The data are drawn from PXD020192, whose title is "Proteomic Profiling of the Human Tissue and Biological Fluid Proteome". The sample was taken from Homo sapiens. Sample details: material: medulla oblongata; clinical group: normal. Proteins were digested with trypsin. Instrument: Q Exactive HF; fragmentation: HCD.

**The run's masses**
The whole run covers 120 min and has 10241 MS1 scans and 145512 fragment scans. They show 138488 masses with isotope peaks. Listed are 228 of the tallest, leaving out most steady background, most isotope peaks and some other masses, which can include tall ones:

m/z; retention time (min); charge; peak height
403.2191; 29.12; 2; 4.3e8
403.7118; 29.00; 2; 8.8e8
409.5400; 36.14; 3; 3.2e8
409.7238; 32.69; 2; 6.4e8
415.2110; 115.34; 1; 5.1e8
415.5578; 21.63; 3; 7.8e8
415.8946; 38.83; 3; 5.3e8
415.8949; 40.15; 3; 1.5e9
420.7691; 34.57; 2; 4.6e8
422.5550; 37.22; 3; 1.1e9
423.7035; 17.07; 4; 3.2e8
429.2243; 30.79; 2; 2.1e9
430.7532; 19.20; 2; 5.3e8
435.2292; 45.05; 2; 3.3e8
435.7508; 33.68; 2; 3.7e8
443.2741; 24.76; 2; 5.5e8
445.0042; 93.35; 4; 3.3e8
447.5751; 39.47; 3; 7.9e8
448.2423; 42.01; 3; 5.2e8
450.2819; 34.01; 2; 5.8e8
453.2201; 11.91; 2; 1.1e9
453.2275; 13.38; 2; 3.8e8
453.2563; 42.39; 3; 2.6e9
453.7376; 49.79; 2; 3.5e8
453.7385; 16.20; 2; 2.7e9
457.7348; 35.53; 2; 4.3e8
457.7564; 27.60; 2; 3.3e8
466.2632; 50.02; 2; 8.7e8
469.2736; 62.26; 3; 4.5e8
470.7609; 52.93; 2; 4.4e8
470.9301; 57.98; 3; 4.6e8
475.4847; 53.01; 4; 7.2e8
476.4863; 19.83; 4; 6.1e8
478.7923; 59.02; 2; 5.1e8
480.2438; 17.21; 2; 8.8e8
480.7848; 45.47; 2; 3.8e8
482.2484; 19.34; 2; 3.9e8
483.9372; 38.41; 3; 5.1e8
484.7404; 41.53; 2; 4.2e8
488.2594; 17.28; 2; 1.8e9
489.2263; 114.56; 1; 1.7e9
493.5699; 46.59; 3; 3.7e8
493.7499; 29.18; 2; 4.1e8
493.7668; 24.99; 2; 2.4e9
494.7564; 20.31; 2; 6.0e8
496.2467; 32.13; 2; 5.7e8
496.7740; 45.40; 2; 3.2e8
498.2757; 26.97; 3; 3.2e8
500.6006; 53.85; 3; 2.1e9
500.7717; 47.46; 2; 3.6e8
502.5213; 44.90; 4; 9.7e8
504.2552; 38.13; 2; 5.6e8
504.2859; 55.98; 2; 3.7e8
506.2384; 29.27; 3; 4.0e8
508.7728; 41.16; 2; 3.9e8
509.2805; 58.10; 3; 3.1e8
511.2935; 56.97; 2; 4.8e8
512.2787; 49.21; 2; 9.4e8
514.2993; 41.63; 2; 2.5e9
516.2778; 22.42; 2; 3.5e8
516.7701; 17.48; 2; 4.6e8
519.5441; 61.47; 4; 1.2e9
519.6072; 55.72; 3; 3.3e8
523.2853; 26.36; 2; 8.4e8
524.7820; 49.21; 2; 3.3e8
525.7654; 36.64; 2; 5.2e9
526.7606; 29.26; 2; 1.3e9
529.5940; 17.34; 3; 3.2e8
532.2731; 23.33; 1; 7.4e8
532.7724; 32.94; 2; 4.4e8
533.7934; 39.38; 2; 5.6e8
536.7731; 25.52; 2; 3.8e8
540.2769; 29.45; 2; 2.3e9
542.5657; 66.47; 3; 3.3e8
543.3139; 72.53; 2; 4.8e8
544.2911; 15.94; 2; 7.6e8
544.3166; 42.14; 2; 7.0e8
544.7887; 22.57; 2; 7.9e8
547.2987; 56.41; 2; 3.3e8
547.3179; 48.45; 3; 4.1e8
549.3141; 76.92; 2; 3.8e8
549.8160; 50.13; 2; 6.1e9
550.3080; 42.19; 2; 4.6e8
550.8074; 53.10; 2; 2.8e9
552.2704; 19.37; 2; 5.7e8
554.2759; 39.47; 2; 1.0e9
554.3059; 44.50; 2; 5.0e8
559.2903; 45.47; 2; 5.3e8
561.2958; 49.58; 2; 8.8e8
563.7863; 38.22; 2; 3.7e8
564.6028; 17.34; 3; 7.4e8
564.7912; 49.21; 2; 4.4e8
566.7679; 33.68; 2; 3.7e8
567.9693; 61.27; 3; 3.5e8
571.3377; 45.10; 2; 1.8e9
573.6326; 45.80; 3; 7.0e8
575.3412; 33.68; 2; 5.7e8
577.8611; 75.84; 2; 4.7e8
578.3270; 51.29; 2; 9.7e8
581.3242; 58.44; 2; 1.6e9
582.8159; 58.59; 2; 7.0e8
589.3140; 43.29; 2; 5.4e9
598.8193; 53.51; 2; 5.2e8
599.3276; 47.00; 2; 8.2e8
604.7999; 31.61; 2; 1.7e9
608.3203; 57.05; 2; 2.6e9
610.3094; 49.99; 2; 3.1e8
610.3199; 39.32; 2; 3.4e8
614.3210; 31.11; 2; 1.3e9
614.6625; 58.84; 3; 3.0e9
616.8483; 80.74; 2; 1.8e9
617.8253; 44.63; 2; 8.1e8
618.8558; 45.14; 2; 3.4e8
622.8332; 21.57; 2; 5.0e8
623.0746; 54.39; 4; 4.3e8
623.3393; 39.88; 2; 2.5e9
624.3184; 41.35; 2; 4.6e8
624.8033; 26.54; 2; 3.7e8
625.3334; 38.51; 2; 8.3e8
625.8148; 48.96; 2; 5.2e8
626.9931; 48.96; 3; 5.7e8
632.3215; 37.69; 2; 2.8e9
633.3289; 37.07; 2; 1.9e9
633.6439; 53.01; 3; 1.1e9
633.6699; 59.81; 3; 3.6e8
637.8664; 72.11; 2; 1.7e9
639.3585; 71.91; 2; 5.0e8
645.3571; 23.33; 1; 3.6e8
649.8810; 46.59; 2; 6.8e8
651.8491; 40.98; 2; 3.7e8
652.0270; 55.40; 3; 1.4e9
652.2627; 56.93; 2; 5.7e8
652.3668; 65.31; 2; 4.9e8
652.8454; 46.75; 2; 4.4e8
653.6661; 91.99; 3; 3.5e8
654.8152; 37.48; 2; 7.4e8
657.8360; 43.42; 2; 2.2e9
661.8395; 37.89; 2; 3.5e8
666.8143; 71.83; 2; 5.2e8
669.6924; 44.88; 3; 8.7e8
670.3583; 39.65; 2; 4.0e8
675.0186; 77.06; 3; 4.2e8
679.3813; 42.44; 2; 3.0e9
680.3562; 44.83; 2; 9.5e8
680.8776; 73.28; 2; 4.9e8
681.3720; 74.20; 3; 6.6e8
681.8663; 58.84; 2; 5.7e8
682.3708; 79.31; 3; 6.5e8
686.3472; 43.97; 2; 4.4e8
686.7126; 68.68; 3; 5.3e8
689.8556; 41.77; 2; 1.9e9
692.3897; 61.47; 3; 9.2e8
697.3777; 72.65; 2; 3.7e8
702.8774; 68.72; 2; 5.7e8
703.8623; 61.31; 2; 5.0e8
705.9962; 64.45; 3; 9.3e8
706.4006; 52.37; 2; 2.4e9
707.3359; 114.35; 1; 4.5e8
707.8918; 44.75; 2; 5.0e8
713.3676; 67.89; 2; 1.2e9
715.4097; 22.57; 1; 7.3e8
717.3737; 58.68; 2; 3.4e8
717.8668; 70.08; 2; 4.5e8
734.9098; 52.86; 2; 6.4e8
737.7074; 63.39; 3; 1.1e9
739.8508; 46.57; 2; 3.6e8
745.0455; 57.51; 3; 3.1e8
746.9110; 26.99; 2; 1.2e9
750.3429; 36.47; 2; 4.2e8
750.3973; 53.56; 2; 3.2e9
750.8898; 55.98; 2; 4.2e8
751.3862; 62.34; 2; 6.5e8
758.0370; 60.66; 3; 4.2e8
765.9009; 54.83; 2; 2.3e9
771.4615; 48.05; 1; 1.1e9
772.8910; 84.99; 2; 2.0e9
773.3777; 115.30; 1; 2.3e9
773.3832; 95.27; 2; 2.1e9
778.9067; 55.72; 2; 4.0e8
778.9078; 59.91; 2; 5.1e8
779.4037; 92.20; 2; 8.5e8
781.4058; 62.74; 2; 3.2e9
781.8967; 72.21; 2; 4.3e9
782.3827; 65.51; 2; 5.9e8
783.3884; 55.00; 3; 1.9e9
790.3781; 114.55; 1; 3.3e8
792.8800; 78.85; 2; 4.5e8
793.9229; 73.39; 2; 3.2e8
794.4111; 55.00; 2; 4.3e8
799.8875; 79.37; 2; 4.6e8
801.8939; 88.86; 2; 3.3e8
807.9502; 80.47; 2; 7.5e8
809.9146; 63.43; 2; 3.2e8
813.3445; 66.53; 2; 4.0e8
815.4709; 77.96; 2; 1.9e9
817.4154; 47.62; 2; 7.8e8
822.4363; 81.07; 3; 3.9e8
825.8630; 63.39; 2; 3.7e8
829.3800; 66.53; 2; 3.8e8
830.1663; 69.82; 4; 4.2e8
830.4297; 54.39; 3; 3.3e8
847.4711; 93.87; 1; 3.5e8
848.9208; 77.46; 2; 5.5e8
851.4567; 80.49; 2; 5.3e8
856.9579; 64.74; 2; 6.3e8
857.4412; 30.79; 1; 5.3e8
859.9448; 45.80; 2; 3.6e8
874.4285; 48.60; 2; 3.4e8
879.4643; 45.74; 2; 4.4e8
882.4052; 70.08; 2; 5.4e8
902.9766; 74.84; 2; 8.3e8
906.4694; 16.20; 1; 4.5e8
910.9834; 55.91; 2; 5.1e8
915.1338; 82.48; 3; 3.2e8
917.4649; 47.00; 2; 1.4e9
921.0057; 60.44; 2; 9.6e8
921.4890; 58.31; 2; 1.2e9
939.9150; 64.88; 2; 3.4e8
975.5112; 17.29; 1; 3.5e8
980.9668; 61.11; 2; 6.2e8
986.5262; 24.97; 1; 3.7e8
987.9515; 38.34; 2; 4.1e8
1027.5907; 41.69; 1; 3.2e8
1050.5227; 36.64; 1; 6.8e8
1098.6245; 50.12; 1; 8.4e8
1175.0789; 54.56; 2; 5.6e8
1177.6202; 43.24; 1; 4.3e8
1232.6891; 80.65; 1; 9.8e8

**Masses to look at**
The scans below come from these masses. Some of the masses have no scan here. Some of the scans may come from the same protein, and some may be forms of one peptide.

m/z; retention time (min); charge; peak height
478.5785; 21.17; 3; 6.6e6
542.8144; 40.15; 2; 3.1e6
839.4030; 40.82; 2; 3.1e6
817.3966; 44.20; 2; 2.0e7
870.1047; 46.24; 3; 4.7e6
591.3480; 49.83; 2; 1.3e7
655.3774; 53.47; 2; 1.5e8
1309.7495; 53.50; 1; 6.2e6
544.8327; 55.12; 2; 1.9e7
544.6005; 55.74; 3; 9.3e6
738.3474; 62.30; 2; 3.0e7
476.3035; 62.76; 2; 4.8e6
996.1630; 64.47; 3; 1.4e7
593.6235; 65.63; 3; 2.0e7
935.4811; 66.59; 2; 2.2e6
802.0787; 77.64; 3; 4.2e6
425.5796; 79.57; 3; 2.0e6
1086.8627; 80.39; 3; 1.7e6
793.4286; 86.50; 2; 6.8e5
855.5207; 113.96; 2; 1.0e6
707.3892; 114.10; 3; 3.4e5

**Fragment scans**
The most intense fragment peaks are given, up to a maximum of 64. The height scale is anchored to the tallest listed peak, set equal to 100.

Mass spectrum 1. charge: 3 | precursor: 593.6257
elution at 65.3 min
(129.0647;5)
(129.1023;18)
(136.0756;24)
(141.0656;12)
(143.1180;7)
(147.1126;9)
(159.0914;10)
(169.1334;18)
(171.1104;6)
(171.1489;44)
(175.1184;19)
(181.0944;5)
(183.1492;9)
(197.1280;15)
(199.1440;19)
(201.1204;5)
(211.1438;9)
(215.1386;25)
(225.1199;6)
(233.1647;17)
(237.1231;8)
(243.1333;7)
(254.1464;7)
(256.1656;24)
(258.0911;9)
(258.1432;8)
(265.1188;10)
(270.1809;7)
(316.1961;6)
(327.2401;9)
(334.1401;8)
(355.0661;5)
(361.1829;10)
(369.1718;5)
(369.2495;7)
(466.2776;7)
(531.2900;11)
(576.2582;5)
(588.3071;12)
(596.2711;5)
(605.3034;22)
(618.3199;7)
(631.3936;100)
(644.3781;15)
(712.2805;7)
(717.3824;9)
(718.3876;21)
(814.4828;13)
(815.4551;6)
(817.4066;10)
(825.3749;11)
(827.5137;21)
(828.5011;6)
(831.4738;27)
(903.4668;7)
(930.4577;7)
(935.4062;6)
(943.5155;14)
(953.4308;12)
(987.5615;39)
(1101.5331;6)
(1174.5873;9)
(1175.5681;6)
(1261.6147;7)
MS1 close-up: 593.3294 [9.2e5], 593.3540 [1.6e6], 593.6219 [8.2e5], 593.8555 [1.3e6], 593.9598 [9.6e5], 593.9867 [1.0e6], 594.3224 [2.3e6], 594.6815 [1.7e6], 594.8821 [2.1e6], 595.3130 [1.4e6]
Labelled peaks: imm. Y at 136.08 | y1 at 175.12 | a2 at 233.16 | y3 at 466.28 | y7 at 930.46 | y9 at 1174.59 | y10 at 1261.61
Assignment: FIPC[+57.0215]SPFSDYVYKR, 0.90
Likely interfering peptide: VVGVLLGSWQK (2+, m/z 593.35): y1 at 147.11 | b2 at 199.14 | b3 at 256.17 | y5 at 605.30 | y6 at 718.39 | y7 at 831.47 | y9 at 987.56

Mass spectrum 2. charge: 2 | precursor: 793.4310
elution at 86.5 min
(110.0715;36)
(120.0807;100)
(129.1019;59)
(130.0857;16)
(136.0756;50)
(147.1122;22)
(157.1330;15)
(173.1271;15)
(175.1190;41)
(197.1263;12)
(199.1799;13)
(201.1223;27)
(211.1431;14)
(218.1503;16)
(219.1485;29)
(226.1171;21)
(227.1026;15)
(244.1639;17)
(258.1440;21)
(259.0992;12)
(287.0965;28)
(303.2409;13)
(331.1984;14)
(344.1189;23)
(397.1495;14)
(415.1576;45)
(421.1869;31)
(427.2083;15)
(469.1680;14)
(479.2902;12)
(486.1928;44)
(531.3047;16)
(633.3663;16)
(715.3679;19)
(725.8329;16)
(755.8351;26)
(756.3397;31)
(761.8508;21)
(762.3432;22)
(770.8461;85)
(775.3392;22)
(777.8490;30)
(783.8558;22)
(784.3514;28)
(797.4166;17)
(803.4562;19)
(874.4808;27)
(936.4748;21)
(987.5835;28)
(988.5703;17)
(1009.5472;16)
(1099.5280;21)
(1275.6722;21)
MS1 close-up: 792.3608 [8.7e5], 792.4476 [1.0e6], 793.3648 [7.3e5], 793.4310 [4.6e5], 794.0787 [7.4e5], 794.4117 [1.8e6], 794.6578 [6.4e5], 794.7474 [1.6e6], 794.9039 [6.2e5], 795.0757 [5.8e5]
Labelled peaks: y1-H2O at 129.10 | y1-NH3 at 130.09 | y1 at 147.11 | y2-NH3 at 258.14 | a2 at 259.10 | b2 at 287.10 | b3 at 344.12 | b4-H2O at 397.15 | b4 at 415.16 | b5-NH3 at 469.17 | b5 at 486.19 | y6 at 633.37 | y8 at 803.46 | b10-NH3 at 936.47 | y10 at 987.58
Assignment: [+57.0215]-NDGAAILAAVSSIAQK, 0.65

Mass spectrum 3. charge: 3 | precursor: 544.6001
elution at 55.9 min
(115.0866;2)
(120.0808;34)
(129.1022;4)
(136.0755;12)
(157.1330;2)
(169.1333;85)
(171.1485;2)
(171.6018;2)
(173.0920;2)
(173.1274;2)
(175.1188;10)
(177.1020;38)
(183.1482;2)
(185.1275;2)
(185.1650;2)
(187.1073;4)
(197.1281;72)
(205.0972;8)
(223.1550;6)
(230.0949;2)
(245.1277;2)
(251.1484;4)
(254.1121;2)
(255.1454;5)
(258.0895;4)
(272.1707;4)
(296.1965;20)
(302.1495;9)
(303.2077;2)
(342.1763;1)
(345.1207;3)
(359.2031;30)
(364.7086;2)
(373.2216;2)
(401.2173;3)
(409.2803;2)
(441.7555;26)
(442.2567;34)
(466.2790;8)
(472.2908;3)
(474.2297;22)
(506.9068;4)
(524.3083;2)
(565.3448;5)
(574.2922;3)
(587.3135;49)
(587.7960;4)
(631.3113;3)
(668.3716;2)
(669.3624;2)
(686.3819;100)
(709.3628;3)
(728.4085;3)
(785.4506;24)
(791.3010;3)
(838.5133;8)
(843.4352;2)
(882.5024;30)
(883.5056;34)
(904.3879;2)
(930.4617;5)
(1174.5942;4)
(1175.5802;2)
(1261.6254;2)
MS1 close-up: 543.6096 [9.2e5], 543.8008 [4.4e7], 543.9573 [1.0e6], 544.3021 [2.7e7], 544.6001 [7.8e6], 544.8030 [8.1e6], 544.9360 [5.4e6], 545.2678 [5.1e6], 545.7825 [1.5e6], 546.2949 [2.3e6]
Against scan 1, this peptide measures about 147.08 Da lighter. Recurring here: scan 1's y1, y3, y7, y9 and y10.
Labelled peaks: imm. F at 120.08 | imm. Y at 136.08 | y1 at 175.12 | a2 at 183.15 | y5(2+) at 364.71 | y3 at 466.28 | y12(3+) at 506.91 | y4 at 565.34 | y9(2+) at 587.80 | y10(2+) at 631.31 | y5 at 728.41 | y6 at 843.44 | b8 at 904.39 | y7 at 930.46 | y9 at 1174.59 | y10 at 1261.63
Assignment: IPC[+57.0215]SPFSDYVYKR, 0.90

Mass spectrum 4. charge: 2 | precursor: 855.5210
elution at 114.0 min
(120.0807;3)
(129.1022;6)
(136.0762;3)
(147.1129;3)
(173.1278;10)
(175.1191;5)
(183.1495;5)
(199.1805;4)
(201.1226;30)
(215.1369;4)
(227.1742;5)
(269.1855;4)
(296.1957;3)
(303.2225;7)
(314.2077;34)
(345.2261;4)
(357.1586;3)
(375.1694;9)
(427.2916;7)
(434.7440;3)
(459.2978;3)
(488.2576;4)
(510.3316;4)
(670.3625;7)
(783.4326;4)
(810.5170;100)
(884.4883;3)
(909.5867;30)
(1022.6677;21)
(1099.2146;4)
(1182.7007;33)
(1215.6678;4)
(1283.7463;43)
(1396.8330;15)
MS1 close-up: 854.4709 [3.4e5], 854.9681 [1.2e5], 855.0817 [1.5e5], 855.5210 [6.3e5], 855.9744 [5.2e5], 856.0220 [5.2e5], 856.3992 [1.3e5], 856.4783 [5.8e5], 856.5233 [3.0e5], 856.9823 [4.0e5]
Labelled peaks: a2 at 173.13 | y1 at 175.12 | int. LL-CO at 199.18 | b2 at 201.12 | int. LT at 215.14 | int. LL at 227.17 | b3-H2O at 296.20 | b3 at 314.21 | y3 at 345.23 | int. LTC[+57.0215]-H2O at 357.16 | int. LTC[+57.0215] at 375.17 | b4 at 427.29 | b5-H2O at 510.33 | b6-H2O at 670.36 | b7-H2O at 783.43 | y8 at 810.52 | y9 at 909.59 | y10 at 1022.67 | y11 at 1182.70 | y12 at 1283.75 | y13 at 1396.83
Assignment: SLLLTC[+57.0215]LVPAALLGLR, 0.99

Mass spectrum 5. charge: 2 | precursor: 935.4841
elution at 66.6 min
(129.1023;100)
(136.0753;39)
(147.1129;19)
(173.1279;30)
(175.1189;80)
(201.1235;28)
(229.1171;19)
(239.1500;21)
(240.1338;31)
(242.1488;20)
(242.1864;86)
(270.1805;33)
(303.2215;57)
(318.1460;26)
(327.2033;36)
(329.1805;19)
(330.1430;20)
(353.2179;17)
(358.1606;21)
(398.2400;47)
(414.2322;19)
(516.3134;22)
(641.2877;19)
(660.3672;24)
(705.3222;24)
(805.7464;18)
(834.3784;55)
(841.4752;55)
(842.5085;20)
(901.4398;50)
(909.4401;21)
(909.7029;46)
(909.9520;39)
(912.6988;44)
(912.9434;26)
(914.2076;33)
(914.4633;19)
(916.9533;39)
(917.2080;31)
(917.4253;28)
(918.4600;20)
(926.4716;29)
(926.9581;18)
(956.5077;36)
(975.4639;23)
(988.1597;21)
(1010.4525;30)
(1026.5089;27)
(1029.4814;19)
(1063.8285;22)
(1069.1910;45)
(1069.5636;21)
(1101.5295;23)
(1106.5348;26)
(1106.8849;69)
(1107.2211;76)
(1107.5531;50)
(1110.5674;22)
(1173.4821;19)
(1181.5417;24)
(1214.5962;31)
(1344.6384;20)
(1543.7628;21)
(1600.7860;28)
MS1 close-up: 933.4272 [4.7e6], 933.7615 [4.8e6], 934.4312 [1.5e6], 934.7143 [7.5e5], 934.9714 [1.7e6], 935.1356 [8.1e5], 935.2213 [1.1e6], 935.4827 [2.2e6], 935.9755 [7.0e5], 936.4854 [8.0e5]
Labelled peaks: a1 at 129.10 | imm. Y at 136.08 | y1 at 147.11 | a2 at 242.19 | b2 at 270.18 | b3 at 327.20 | b4 at 414.23 | y5 at 705.32 | y7 at 901.44 | p-H2O(2+) at 926.47 | p-NH3(2+) at 926.96 | y10 at 1214.60 | y13 at 1543.76 | y14 at 1600.79
Assignment: [+57.0215]-VLGSLEALEPVHYEEK, 0.35

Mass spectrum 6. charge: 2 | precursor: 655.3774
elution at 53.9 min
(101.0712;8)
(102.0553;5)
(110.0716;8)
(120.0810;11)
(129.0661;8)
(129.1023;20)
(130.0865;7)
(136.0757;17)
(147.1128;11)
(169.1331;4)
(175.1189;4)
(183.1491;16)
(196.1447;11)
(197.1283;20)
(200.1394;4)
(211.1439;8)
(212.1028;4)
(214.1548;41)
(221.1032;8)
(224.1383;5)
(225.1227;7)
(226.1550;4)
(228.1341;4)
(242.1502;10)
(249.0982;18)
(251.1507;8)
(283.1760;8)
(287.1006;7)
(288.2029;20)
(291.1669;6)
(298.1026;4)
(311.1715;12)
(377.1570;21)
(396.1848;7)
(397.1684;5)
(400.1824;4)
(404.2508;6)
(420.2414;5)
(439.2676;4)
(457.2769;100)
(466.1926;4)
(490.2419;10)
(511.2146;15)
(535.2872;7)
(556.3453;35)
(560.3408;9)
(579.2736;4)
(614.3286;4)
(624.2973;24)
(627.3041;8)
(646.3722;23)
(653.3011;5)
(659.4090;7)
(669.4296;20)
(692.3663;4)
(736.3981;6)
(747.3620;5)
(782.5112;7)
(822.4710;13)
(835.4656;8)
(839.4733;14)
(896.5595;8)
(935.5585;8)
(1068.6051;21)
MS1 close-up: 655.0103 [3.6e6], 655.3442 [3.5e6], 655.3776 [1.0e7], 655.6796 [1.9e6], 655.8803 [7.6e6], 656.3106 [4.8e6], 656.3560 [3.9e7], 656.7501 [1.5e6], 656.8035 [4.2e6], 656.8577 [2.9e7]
Labelled peaks: a1 at 101.07 | y1-H2O at 129.10 | y1-NH3 at 130.09 | y1 at 147.11 | int. VP-CO at 169.13 | int. VP at 197.13 | int. NL-CO at 200.14 | int. PGG at 212.10 | a2 at 214.15 | b2-H2O at 224.14 | b2-NH3 at 225.12 | int. NL at 228.13 | b2 at 242.15 | int. GDN at 287.10 | int. VPGG at 311.17 | b4-H2O at 396.18 | b4-NH3 at 397.17 | int. IGDN at 400.18 | y5 at 457.28 | b5-NH3 at 511.21 | y6 at 556.35 | b6-NH3 at 624.30 | p-H2O(2+) at 646.37 | y7 at 669.43 | b7-H2O at 736.40 | y8 at 782.51 | b8-H2O at 835.47 | y9 at 896.56 | y11 at 1068.61
Assignment: QIGDNLIVPGGVK, 0.99

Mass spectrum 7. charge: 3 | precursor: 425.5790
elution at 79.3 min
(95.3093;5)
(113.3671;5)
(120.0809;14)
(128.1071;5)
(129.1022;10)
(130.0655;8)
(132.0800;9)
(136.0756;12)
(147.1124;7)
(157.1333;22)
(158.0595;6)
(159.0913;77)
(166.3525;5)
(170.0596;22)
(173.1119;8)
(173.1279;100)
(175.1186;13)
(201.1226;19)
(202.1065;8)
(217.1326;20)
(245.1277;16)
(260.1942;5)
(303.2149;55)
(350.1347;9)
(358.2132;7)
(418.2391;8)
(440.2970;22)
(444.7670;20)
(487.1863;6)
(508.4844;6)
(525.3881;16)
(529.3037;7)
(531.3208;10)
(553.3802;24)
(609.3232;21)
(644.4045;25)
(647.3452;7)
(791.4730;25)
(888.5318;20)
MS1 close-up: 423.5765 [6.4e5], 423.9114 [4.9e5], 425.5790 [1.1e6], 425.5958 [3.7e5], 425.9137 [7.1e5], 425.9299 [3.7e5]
Labelled peaks: imm. F at 120.08 | imm. W at 159.09 | a2 at 173.13 | y1 at 175.12 | b2 at 201.12 | int. PF-CO at 217.13 | int. PF at 245.13 | y2 at 303.21 | int. PFL at 358.21 | y3 at 418.24 | y7(2+) at 444.77 | y4 at 531.32 | y5 at 644.40 | y6 at 791.47 | y7 at 888.53
Assignment: SLWPFLIDKR, 0.99

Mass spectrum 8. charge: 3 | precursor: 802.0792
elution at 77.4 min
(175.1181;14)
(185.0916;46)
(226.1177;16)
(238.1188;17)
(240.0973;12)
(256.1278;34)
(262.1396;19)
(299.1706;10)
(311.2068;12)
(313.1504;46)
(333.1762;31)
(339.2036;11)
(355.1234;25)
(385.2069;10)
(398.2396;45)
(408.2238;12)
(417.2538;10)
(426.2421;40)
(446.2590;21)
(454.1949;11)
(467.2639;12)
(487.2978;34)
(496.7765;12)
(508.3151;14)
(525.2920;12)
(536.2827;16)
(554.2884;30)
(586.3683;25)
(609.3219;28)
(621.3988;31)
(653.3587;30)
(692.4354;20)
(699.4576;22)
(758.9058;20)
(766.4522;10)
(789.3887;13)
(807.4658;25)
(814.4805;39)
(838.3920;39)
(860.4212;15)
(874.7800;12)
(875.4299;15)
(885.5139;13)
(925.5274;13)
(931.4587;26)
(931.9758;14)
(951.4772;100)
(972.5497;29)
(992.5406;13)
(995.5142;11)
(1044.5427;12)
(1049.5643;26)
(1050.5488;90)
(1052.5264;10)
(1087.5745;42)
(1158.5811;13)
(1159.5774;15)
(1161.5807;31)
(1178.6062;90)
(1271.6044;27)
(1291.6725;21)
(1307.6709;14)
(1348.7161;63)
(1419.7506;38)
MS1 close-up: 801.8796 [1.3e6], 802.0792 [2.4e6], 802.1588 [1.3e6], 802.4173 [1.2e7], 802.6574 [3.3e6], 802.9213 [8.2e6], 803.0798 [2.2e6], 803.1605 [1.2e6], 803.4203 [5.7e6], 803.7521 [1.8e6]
Labelled peaks: y1 at 175.12 | b10(2+) at 496.78 | b10 at 992.54 | y18(2+) at 1052.53 | b12 at 1307.67
Assignment: ELGPIRGTAPEWHGRWNAAER selected as M+1, 0.20; AVEAEKC[+57.0215]ARAWLSSQVAELER selected as M+1, 0.10
Different peptides fit this precursor.

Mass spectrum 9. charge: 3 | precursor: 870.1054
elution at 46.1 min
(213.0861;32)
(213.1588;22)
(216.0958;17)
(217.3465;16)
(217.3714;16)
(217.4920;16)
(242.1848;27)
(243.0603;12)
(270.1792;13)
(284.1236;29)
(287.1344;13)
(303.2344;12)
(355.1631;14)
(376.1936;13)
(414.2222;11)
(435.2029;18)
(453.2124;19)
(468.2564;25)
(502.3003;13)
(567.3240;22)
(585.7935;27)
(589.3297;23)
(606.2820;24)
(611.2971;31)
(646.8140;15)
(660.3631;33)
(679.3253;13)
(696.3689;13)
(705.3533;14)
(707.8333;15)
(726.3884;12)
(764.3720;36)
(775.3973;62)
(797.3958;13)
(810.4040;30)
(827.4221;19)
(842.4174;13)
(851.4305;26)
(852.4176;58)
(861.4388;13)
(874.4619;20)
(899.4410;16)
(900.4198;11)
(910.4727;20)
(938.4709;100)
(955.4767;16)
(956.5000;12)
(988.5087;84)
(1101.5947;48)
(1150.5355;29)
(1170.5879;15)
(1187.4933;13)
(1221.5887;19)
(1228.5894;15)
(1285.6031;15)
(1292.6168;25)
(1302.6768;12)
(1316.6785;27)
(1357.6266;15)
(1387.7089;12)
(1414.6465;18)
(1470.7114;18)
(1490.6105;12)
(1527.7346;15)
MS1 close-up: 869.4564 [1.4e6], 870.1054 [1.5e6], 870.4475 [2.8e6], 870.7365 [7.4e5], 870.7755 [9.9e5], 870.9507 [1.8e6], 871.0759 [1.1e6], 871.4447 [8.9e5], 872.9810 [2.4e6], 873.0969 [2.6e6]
Labelled peaks: int. PD at 213.09 | int. SQ at 216.10 | int. PDA at 284.12 | int. ASQ at 287.13 | int. PDAA at 355.16 | b4 at 468.26 | y5 at 502.30 | b5 at 567.32 | y6 at 589.33 | b11(2+) at 611.30 | b12(2+) at 646.81 | y7 at 660.36 | b6 at 696.37 | y8 at 775.40 | b7 at 810.40 | y17-NH3(2+) at 827.42 | y9 at 874.46 | a8 at 910.47 | b8 at 938.47 | y10 at 988.51 | y11 at 1101.59 | b10 at 1150.54 | b11 at 1221.59 | b12 at 1292.62 | y13 at 1316.68 | y14 at 1387.71
Assignment: RPDVVENQPDAASQLNVDASGNLAK, 0.99

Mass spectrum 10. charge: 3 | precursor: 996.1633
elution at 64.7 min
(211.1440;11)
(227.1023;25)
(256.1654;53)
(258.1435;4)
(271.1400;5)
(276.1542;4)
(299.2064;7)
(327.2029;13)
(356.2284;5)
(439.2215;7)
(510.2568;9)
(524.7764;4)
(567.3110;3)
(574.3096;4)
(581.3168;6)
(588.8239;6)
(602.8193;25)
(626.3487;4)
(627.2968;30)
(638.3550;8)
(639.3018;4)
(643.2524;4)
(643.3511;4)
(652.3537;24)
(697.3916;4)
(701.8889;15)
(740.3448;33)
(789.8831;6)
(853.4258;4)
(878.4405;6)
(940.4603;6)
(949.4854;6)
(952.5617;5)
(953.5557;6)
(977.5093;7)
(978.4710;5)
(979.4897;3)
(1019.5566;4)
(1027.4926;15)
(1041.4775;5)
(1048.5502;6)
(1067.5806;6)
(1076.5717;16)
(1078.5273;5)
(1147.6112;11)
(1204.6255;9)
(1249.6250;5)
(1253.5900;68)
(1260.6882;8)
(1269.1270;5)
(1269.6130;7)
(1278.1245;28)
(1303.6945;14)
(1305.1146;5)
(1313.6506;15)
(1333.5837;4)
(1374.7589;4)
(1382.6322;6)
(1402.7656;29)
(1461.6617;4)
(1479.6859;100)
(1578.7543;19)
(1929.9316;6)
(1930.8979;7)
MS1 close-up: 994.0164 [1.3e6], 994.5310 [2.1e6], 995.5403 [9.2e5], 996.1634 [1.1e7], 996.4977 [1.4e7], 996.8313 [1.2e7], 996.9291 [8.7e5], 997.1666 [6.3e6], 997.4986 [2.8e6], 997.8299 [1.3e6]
Labelled peaks: -
Assignment: unidentified

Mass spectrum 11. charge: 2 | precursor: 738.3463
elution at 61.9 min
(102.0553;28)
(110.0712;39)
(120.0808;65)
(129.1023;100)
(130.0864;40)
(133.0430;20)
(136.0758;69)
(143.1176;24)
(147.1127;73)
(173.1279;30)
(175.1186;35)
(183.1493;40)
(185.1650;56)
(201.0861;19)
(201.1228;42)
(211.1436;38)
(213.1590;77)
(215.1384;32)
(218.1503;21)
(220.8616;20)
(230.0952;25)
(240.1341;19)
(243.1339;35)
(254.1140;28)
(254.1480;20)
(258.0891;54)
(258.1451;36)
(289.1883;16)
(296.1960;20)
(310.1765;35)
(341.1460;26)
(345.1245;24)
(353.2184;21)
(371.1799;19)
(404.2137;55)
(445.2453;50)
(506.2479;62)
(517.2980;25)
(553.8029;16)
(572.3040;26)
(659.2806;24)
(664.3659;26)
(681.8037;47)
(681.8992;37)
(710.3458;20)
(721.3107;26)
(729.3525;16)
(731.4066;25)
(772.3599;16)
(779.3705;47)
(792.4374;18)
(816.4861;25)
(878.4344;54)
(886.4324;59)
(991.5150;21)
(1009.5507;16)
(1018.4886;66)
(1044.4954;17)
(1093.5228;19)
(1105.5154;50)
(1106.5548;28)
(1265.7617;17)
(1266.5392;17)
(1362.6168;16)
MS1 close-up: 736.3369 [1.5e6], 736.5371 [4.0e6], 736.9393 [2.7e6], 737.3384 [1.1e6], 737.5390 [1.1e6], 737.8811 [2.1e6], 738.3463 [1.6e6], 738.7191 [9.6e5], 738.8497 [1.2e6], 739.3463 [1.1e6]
Against scan 3, the neutral mass is about 156.10 Da lighter. Moved by the same mass: that scan's y3 to 310.18 (y2 here), y5 to 572.30 (y4 here), y9 to 1018.49 (y8 here), y10 to 1105.52 (y9 here).
Labelled peaks: imm. F at 120.08 | y1-H2O at 129.10 | y1-NH3 at 130.09 | imm. C(cam) at 133.04 | imm. Y at 136.08 | y1 at 147.11 | a2 at 183.15 | b2 at 211.14 | y2 at 310.18 | int. PC[+57.0215]S at 345.12 | b3 at 371.18 | y4 at 572.30 | y11(2+) at 681.80 | y8 at 1018.49 | y9 at 1105.52 | y11 at 1362.62
Assignment: IPC[+57.0215]SPFSDYVYK, 0.99

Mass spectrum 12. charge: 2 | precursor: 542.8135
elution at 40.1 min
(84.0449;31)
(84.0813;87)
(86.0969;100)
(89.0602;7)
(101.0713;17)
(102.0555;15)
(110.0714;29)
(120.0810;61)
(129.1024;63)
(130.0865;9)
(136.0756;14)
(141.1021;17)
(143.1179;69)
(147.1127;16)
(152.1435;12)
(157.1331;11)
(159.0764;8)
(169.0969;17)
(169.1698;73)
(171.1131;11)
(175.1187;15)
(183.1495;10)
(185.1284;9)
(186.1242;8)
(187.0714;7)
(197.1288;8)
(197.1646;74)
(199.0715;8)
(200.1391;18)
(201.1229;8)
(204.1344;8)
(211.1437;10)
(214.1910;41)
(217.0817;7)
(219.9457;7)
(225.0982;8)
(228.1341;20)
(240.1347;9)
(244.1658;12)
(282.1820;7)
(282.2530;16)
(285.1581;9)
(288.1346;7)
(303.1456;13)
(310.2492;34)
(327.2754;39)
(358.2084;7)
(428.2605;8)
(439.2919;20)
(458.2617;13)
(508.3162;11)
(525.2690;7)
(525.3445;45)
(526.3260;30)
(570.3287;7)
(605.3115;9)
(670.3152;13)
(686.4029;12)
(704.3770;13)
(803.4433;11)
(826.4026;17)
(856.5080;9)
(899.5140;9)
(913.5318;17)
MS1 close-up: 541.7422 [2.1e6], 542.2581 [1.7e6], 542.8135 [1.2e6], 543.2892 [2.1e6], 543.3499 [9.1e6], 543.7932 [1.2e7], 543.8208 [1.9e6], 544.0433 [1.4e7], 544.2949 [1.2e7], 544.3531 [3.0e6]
Labelled peaks: imm. Q-NH3 at 84.04 | imm. K-NH3 at 84.08 | imm. L/I at 86.10 | imm. Q at 101.07 | y1-H2O at 129.10 | y1-NH3 at 130.09 | a2 at 141.10 | y1 at 147.11 | b2 at 169.10 | y2-H2O at 186.12 | y2 at 204.13 | b3 at 282.18 | y5 at 605.31 | y6 at 704.38 | y7 at 803.44
Assignment: APLVVIC[+57.0215]QGK, 0.85

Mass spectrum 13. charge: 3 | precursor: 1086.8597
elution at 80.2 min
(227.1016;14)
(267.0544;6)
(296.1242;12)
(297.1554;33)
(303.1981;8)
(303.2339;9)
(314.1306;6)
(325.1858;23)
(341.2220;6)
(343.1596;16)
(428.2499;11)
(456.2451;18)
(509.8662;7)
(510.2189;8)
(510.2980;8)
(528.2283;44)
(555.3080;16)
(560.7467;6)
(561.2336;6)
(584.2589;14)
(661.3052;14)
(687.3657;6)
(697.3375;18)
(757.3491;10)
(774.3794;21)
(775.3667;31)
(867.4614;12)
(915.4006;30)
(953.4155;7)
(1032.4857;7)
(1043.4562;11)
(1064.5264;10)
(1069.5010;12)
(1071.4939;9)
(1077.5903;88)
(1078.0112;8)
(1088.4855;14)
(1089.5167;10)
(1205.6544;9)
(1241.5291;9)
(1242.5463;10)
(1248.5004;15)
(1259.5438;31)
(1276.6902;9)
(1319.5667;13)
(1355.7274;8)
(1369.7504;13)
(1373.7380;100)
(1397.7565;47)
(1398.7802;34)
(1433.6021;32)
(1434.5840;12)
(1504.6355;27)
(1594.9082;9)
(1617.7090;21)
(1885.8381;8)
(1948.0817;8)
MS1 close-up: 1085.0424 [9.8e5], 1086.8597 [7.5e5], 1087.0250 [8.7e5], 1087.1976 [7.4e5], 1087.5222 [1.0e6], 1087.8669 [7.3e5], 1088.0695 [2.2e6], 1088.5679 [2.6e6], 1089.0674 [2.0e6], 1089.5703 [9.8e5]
Labelled peaks: int. PAQ at 297.16 | int. PESVD at 528.23 | b5 at 584.26 | y12(2+) at 687.37 | b6 at 697.34 | y7 at 867.46 | b7 at 915.40 | b8 at 1043.46 | y9 at 1077.59 | y10 at 1205.65 | b10-H2O at 1241.53 | b10 at 1259.54 | y11 at 1276.69 | y12-H2O at 1355.73 | y12 at 1373.74 | b16 at 1885.84
Assignment: IPEDEIW[+31.9898]QSEPESVDVPAQPITTTFLER, 0.40

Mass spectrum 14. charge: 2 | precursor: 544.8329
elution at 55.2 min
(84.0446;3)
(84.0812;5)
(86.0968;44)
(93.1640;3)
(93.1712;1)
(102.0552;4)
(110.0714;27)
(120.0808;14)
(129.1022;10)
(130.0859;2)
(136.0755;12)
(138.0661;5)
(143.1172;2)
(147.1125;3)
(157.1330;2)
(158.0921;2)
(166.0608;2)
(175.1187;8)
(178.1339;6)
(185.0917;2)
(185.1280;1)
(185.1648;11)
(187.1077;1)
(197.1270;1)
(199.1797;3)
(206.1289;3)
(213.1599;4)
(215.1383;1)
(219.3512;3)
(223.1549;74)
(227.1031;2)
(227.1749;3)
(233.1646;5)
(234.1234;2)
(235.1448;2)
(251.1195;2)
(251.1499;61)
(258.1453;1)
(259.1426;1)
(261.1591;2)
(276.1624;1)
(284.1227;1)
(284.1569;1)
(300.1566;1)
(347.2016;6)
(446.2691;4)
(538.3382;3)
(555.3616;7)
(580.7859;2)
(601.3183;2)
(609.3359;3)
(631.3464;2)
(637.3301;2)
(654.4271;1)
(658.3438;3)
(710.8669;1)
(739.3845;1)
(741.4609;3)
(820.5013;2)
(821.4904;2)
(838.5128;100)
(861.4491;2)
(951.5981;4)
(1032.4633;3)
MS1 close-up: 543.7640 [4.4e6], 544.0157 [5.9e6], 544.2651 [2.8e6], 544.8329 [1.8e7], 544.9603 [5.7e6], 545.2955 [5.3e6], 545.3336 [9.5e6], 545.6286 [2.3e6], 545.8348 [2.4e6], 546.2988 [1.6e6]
Labelled peaks: imm. L/I at 86.10 | imm. H at 110.07 | y1-NH3 at 158.09 | y1 at 175.12 | int. PS at 185.09 | int. SV at 187.11 | int. VP at 197.13 | int. LL-CO at 199.18 | a2 at 223.15 | int. LL at 227.17 | b2 at 251.15 | y5-NH3 at 538.34 | y5 at 555.36 | y6 at 654.43 | y7 at 741.46 | y8-H2O at 820.50 | y8-NH3 at 821.49 | y8 at 838.51 | y9 at 951.60
Assignment: HLPSVPGLLR, 0.99
Likely interfering peptide: IADPEHDHTGFLTEYVATR (4+, m/z 543.76): b2 at 185.13 | b3 at 300.16 | y3 at 347.20 | y4 at 446.27 | y5 at 609.34

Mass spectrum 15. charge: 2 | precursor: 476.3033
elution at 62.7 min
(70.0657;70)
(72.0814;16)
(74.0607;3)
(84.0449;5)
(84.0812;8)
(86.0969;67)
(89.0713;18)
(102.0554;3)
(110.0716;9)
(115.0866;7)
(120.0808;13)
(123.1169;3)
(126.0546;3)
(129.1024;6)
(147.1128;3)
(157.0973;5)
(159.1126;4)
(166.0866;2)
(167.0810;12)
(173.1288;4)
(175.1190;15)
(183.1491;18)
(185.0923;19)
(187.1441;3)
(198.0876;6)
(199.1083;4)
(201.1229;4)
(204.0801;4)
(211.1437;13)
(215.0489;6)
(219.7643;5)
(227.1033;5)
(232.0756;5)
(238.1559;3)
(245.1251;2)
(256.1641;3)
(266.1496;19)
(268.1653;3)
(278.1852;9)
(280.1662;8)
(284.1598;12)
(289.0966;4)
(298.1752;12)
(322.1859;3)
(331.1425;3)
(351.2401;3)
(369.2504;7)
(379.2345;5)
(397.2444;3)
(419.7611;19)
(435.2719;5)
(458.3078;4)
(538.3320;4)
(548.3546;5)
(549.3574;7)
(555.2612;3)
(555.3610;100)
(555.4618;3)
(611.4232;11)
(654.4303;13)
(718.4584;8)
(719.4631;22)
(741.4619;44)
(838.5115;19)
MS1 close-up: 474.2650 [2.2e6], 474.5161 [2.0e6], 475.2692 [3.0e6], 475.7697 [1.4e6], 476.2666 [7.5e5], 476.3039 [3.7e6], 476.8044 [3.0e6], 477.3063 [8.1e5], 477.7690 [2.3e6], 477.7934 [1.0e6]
Relative to scan 14, this peptide measures about 137.06 Da lighter. Shared peaks include that scan's y1, y5, y6, y7 and y8.
Labelled peaks: imm. P at 70.07 | imm. V at 72.08 | imm. L/I at 86.10 | int. PS-CO at 157.10 | int. PS-H2O at 167.08 | y1 at 175.12 | a2 at 183.15 | int. PS at 185.09 | b2 at 211.14 | int. PSV-H2O at 266.15 | int. PGL at 268.17 | y5(2+) at 278.19 | b3-H2O at 280.17 | int. PSV at 284.16 | b3 at 298.18 | a4 at 369.25 | b4-H2O at 379.23 | b4 at 397.24 | y8(2+) at 419.76 | y4 at 458.31 | y5-NH3 at 538.33 | y5 at 555.36 | y6 at 654.43 | y7 at 741.46 | y8 at 838.51
Assignment: LPSVPGLLR, 0.99

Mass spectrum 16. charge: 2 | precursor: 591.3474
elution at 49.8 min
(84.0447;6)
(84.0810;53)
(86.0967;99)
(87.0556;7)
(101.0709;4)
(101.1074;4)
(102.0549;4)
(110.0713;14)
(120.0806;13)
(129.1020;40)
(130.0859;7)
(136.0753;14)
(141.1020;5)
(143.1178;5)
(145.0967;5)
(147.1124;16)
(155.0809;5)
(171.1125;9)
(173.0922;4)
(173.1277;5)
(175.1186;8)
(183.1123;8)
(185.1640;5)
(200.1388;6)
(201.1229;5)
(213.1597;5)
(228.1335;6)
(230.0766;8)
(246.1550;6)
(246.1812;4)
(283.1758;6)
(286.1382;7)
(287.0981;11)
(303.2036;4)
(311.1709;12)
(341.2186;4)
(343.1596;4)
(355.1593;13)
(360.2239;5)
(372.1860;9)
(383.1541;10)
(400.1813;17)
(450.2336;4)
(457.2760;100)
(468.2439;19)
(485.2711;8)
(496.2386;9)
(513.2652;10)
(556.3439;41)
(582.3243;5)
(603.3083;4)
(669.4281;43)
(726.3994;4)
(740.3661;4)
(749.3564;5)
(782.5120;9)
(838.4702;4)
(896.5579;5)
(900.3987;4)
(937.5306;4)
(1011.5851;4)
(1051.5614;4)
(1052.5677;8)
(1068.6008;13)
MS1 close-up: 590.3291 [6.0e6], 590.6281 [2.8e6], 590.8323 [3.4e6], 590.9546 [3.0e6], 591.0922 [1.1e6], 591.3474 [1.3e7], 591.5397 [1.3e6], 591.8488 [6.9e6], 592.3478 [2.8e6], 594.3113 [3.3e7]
Compared with scan 6, this peptide measures about 128.06 Da lighter. The peaks in common include that scan's y1, y5, y6, y7, y8, y9 and y11.
Labelled peaks: imm. K-NH3 at 84.08 | imm. L/I at 86.10 | imm. N at 87.06 | imm. K at 101.11 | y1-H2O at 129.10 | y1-NH3 at 130.09 | a2 at 143.12 | y1 at 147.11 | int. PG at 155.08 | b2 at 171.11 | int. IV-CO at 185.16 | int. NL-CO at 200.14 | int. IV at 213.16 | int. NL at 228.13 | int. DN at 230.08 | y2 at 246.18 | b3 at 286.14 | int. GDN at 287.10 | y3 at 303.20 | int. VPGG at 311.17 | int. NLI at 341.22 | int. DNL at 343.16 | y4 at 360.22 | a4 at 372.19 | b4-NH3 at 383.15 | b4 at 400.18 | y5 at 457.28 | a5 at 485.27 | b5-NH3 at 496.24 | b5 at 513.27 | y6 at 556.34 | y7 at 669.43 | y8 at 782.51 | y9 at 896.56 | y10 at 1011.59 | y11 at 1068.60
Assignment: IGDNLIVPGGVK, 0.99

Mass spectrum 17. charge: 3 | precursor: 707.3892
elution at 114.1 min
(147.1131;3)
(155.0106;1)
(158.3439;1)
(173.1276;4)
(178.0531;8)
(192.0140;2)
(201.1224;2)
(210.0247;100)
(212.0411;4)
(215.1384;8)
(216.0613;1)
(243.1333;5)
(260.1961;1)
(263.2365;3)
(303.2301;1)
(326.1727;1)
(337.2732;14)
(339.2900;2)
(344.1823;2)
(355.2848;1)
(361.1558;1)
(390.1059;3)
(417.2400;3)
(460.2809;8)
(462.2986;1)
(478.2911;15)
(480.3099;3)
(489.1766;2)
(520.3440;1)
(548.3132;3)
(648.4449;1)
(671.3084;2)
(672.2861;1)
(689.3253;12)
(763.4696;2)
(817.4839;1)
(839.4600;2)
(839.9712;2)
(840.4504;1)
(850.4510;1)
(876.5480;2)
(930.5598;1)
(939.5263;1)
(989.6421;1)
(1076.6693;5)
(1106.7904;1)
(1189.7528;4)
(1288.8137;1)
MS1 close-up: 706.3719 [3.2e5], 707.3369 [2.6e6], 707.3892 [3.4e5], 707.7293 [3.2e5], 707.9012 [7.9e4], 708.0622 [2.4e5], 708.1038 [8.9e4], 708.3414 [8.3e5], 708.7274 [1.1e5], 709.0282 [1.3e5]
Labelled peaks: y1 at 147.11 | a2 at 215.14 | b2 at 243.13 | y2 at 260.20 | b3-H2O at 326.17 | b3 at 344.18 | y4 at 520.34 | y5 at 648.44 | y6 at 763.47 | y14(2+) at 839.46 | y7 at 876.55 | y16(2+) at 939.53 | y8 at 989.64 | y9 at 1076.67 | y10 at 1189.75 | y11 at 1288.81
Assignment: LETVC[+57.0215]NDVLSLLDKFLIK, 0.99

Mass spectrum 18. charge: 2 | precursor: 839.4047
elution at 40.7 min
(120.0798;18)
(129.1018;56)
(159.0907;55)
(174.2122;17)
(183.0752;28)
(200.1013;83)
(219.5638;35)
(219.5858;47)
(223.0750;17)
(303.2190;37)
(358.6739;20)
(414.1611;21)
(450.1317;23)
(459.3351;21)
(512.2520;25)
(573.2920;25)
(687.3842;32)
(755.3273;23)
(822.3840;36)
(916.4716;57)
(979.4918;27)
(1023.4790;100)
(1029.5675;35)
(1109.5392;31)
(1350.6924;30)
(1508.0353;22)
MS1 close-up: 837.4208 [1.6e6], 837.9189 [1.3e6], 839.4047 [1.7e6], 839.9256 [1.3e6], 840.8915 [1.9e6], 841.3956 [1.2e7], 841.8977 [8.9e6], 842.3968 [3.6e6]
Labelled peaks: y1-H2O at 129.10 | y2 at 303.22 | y8 at 1029.57
Assignment: EC[+57.0215]GDVSRAQEELRK selected as M+1, 0.60

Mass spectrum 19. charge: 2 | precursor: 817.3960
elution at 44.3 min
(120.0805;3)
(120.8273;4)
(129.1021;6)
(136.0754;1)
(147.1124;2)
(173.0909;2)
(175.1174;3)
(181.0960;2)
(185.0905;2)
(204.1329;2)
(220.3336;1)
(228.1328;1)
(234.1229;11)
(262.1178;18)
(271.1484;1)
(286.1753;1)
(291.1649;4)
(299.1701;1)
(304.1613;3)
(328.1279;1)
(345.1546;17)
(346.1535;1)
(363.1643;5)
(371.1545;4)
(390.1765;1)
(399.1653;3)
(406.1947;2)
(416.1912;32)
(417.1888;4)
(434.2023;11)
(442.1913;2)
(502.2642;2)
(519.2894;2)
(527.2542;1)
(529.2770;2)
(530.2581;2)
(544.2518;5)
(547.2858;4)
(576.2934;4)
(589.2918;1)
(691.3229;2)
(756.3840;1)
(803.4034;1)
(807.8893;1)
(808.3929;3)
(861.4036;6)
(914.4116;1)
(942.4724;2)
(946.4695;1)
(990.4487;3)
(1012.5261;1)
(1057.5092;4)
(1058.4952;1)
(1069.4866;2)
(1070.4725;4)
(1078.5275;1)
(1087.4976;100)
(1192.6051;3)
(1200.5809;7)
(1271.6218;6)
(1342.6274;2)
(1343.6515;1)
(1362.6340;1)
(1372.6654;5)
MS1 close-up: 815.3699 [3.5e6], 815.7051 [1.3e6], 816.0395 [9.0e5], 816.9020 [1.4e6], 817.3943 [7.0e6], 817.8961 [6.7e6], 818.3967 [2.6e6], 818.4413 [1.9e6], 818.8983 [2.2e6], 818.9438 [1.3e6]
Labelled peaks: imm. F at 120.08 | int. TA at 173.09 | y1 at 175.12 | a2 at 234.12 | b2 at 262.12 | int. TAI at 286.18 | y2 at 304.16 | b3-H2O at 345.15 | b3 at 363.16 | b4-H2O at 416.19 | b4 at 434.20 | a5 at 519.29 | b5-H2O at 529.28 | b5-NH3 at 530.26 | y10(2+) at 544.25 | b5 at 547.29 | y5 at 589.29 | p-H2O(2+) at 808.39 | y8 at 861.40 | y9 at 990.45 | y10-H2O at 1069.49 | y10-NH3 at 1070.47 | y10 at 1087.50 | y11 at 1200.58 | y12 at 1271.62 | y13 at 1372.67
Assignment: NFTAIPEGTNGVEER, 0.99

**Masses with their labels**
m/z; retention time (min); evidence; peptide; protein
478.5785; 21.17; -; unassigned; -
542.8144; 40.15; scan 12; APLVVIC[+57.0215]QGK; DPYSL3
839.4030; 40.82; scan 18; EC[+57.0215]GDVSRAQEELRK selected as M+1 (uncertain); TCEAL3 (or a close relative), if the peptide is right
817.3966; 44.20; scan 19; NFTAIPEGTNGVEER; DPYSL3
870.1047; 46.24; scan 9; RPDVVENQPDAASQLNVDASGNLAK; MAT2B
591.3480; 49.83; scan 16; IGDNLIVPGGVK; DPYSL3
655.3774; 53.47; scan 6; QIGDNLIVPGGVK; DPYSL3
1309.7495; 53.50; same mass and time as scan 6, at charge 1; QIGDNLIVPGGVK; DPYSL3
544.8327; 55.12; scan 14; HLPSVPGLLR; MAOB
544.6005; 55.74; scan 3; IPC[+57.0215]SPFSDYVYKR; DPYSL3
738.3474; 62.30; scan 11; IPC[+57.0215]SPFSDYVYK; DPYSL3
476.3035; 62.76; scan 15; LPSVPGLLR; MAOB
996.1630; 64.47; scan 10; unassigned; -
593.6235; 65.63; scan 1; FIPC[+57.0215]SPFSDYVYKR; DPYSL3
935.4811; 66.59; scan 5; [+57.0215]-VLGSLEALEPVHYEEK (only a guess); MAOB, if the peptide is right
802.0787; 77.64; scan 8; ELGPIRGTAPEWHGRWNAAER selected as M+1 (only a guess); -
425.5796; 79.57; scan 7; SLWPFLIDKR; MAT2B
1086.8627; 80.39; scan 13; IPEDEIW[+31.9898]QSEPESVDVPAQPITTTFLER (only a guess); MAOB, if the peptide is right
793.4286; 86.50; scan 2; [+57.0215]-NDGAAILAAVSSIAQK (uncertain); NDUFS1, if the peptide is right
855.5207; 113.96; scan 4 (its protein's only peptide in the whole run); SLLLTC[+57.0215]LVPAALLGLR; NAT8L (rests on one peptide)
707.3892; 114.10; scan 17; LETVC[+57.0215]NDVLSLLDKFLIK; YWHAH

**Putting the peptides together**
- Scans 1, 3, 6, 11, 12, 16 and 19: 7 peptides of Dihydropyrimidinase-related protein 3 (DPYSL3, Q14195). These scans cover residues 44-56, 347-361, 442-451 and 468-481 of its 570 residues.
- Scans 7 and 9: 2 peptides of Methionine adenosyltransferase 2 subunit beta (MAT2B, Q9NZL9). These scans cover residues 98-122 and 318-327 of its 334 residues.
- Scans 14 and 15: 2 peptides of Amine oxidase [flavin-containing] B (MAOB, P27338). These scans cover residues 485-494 of its 520 residues. Scans 5 and 13 may belong here too.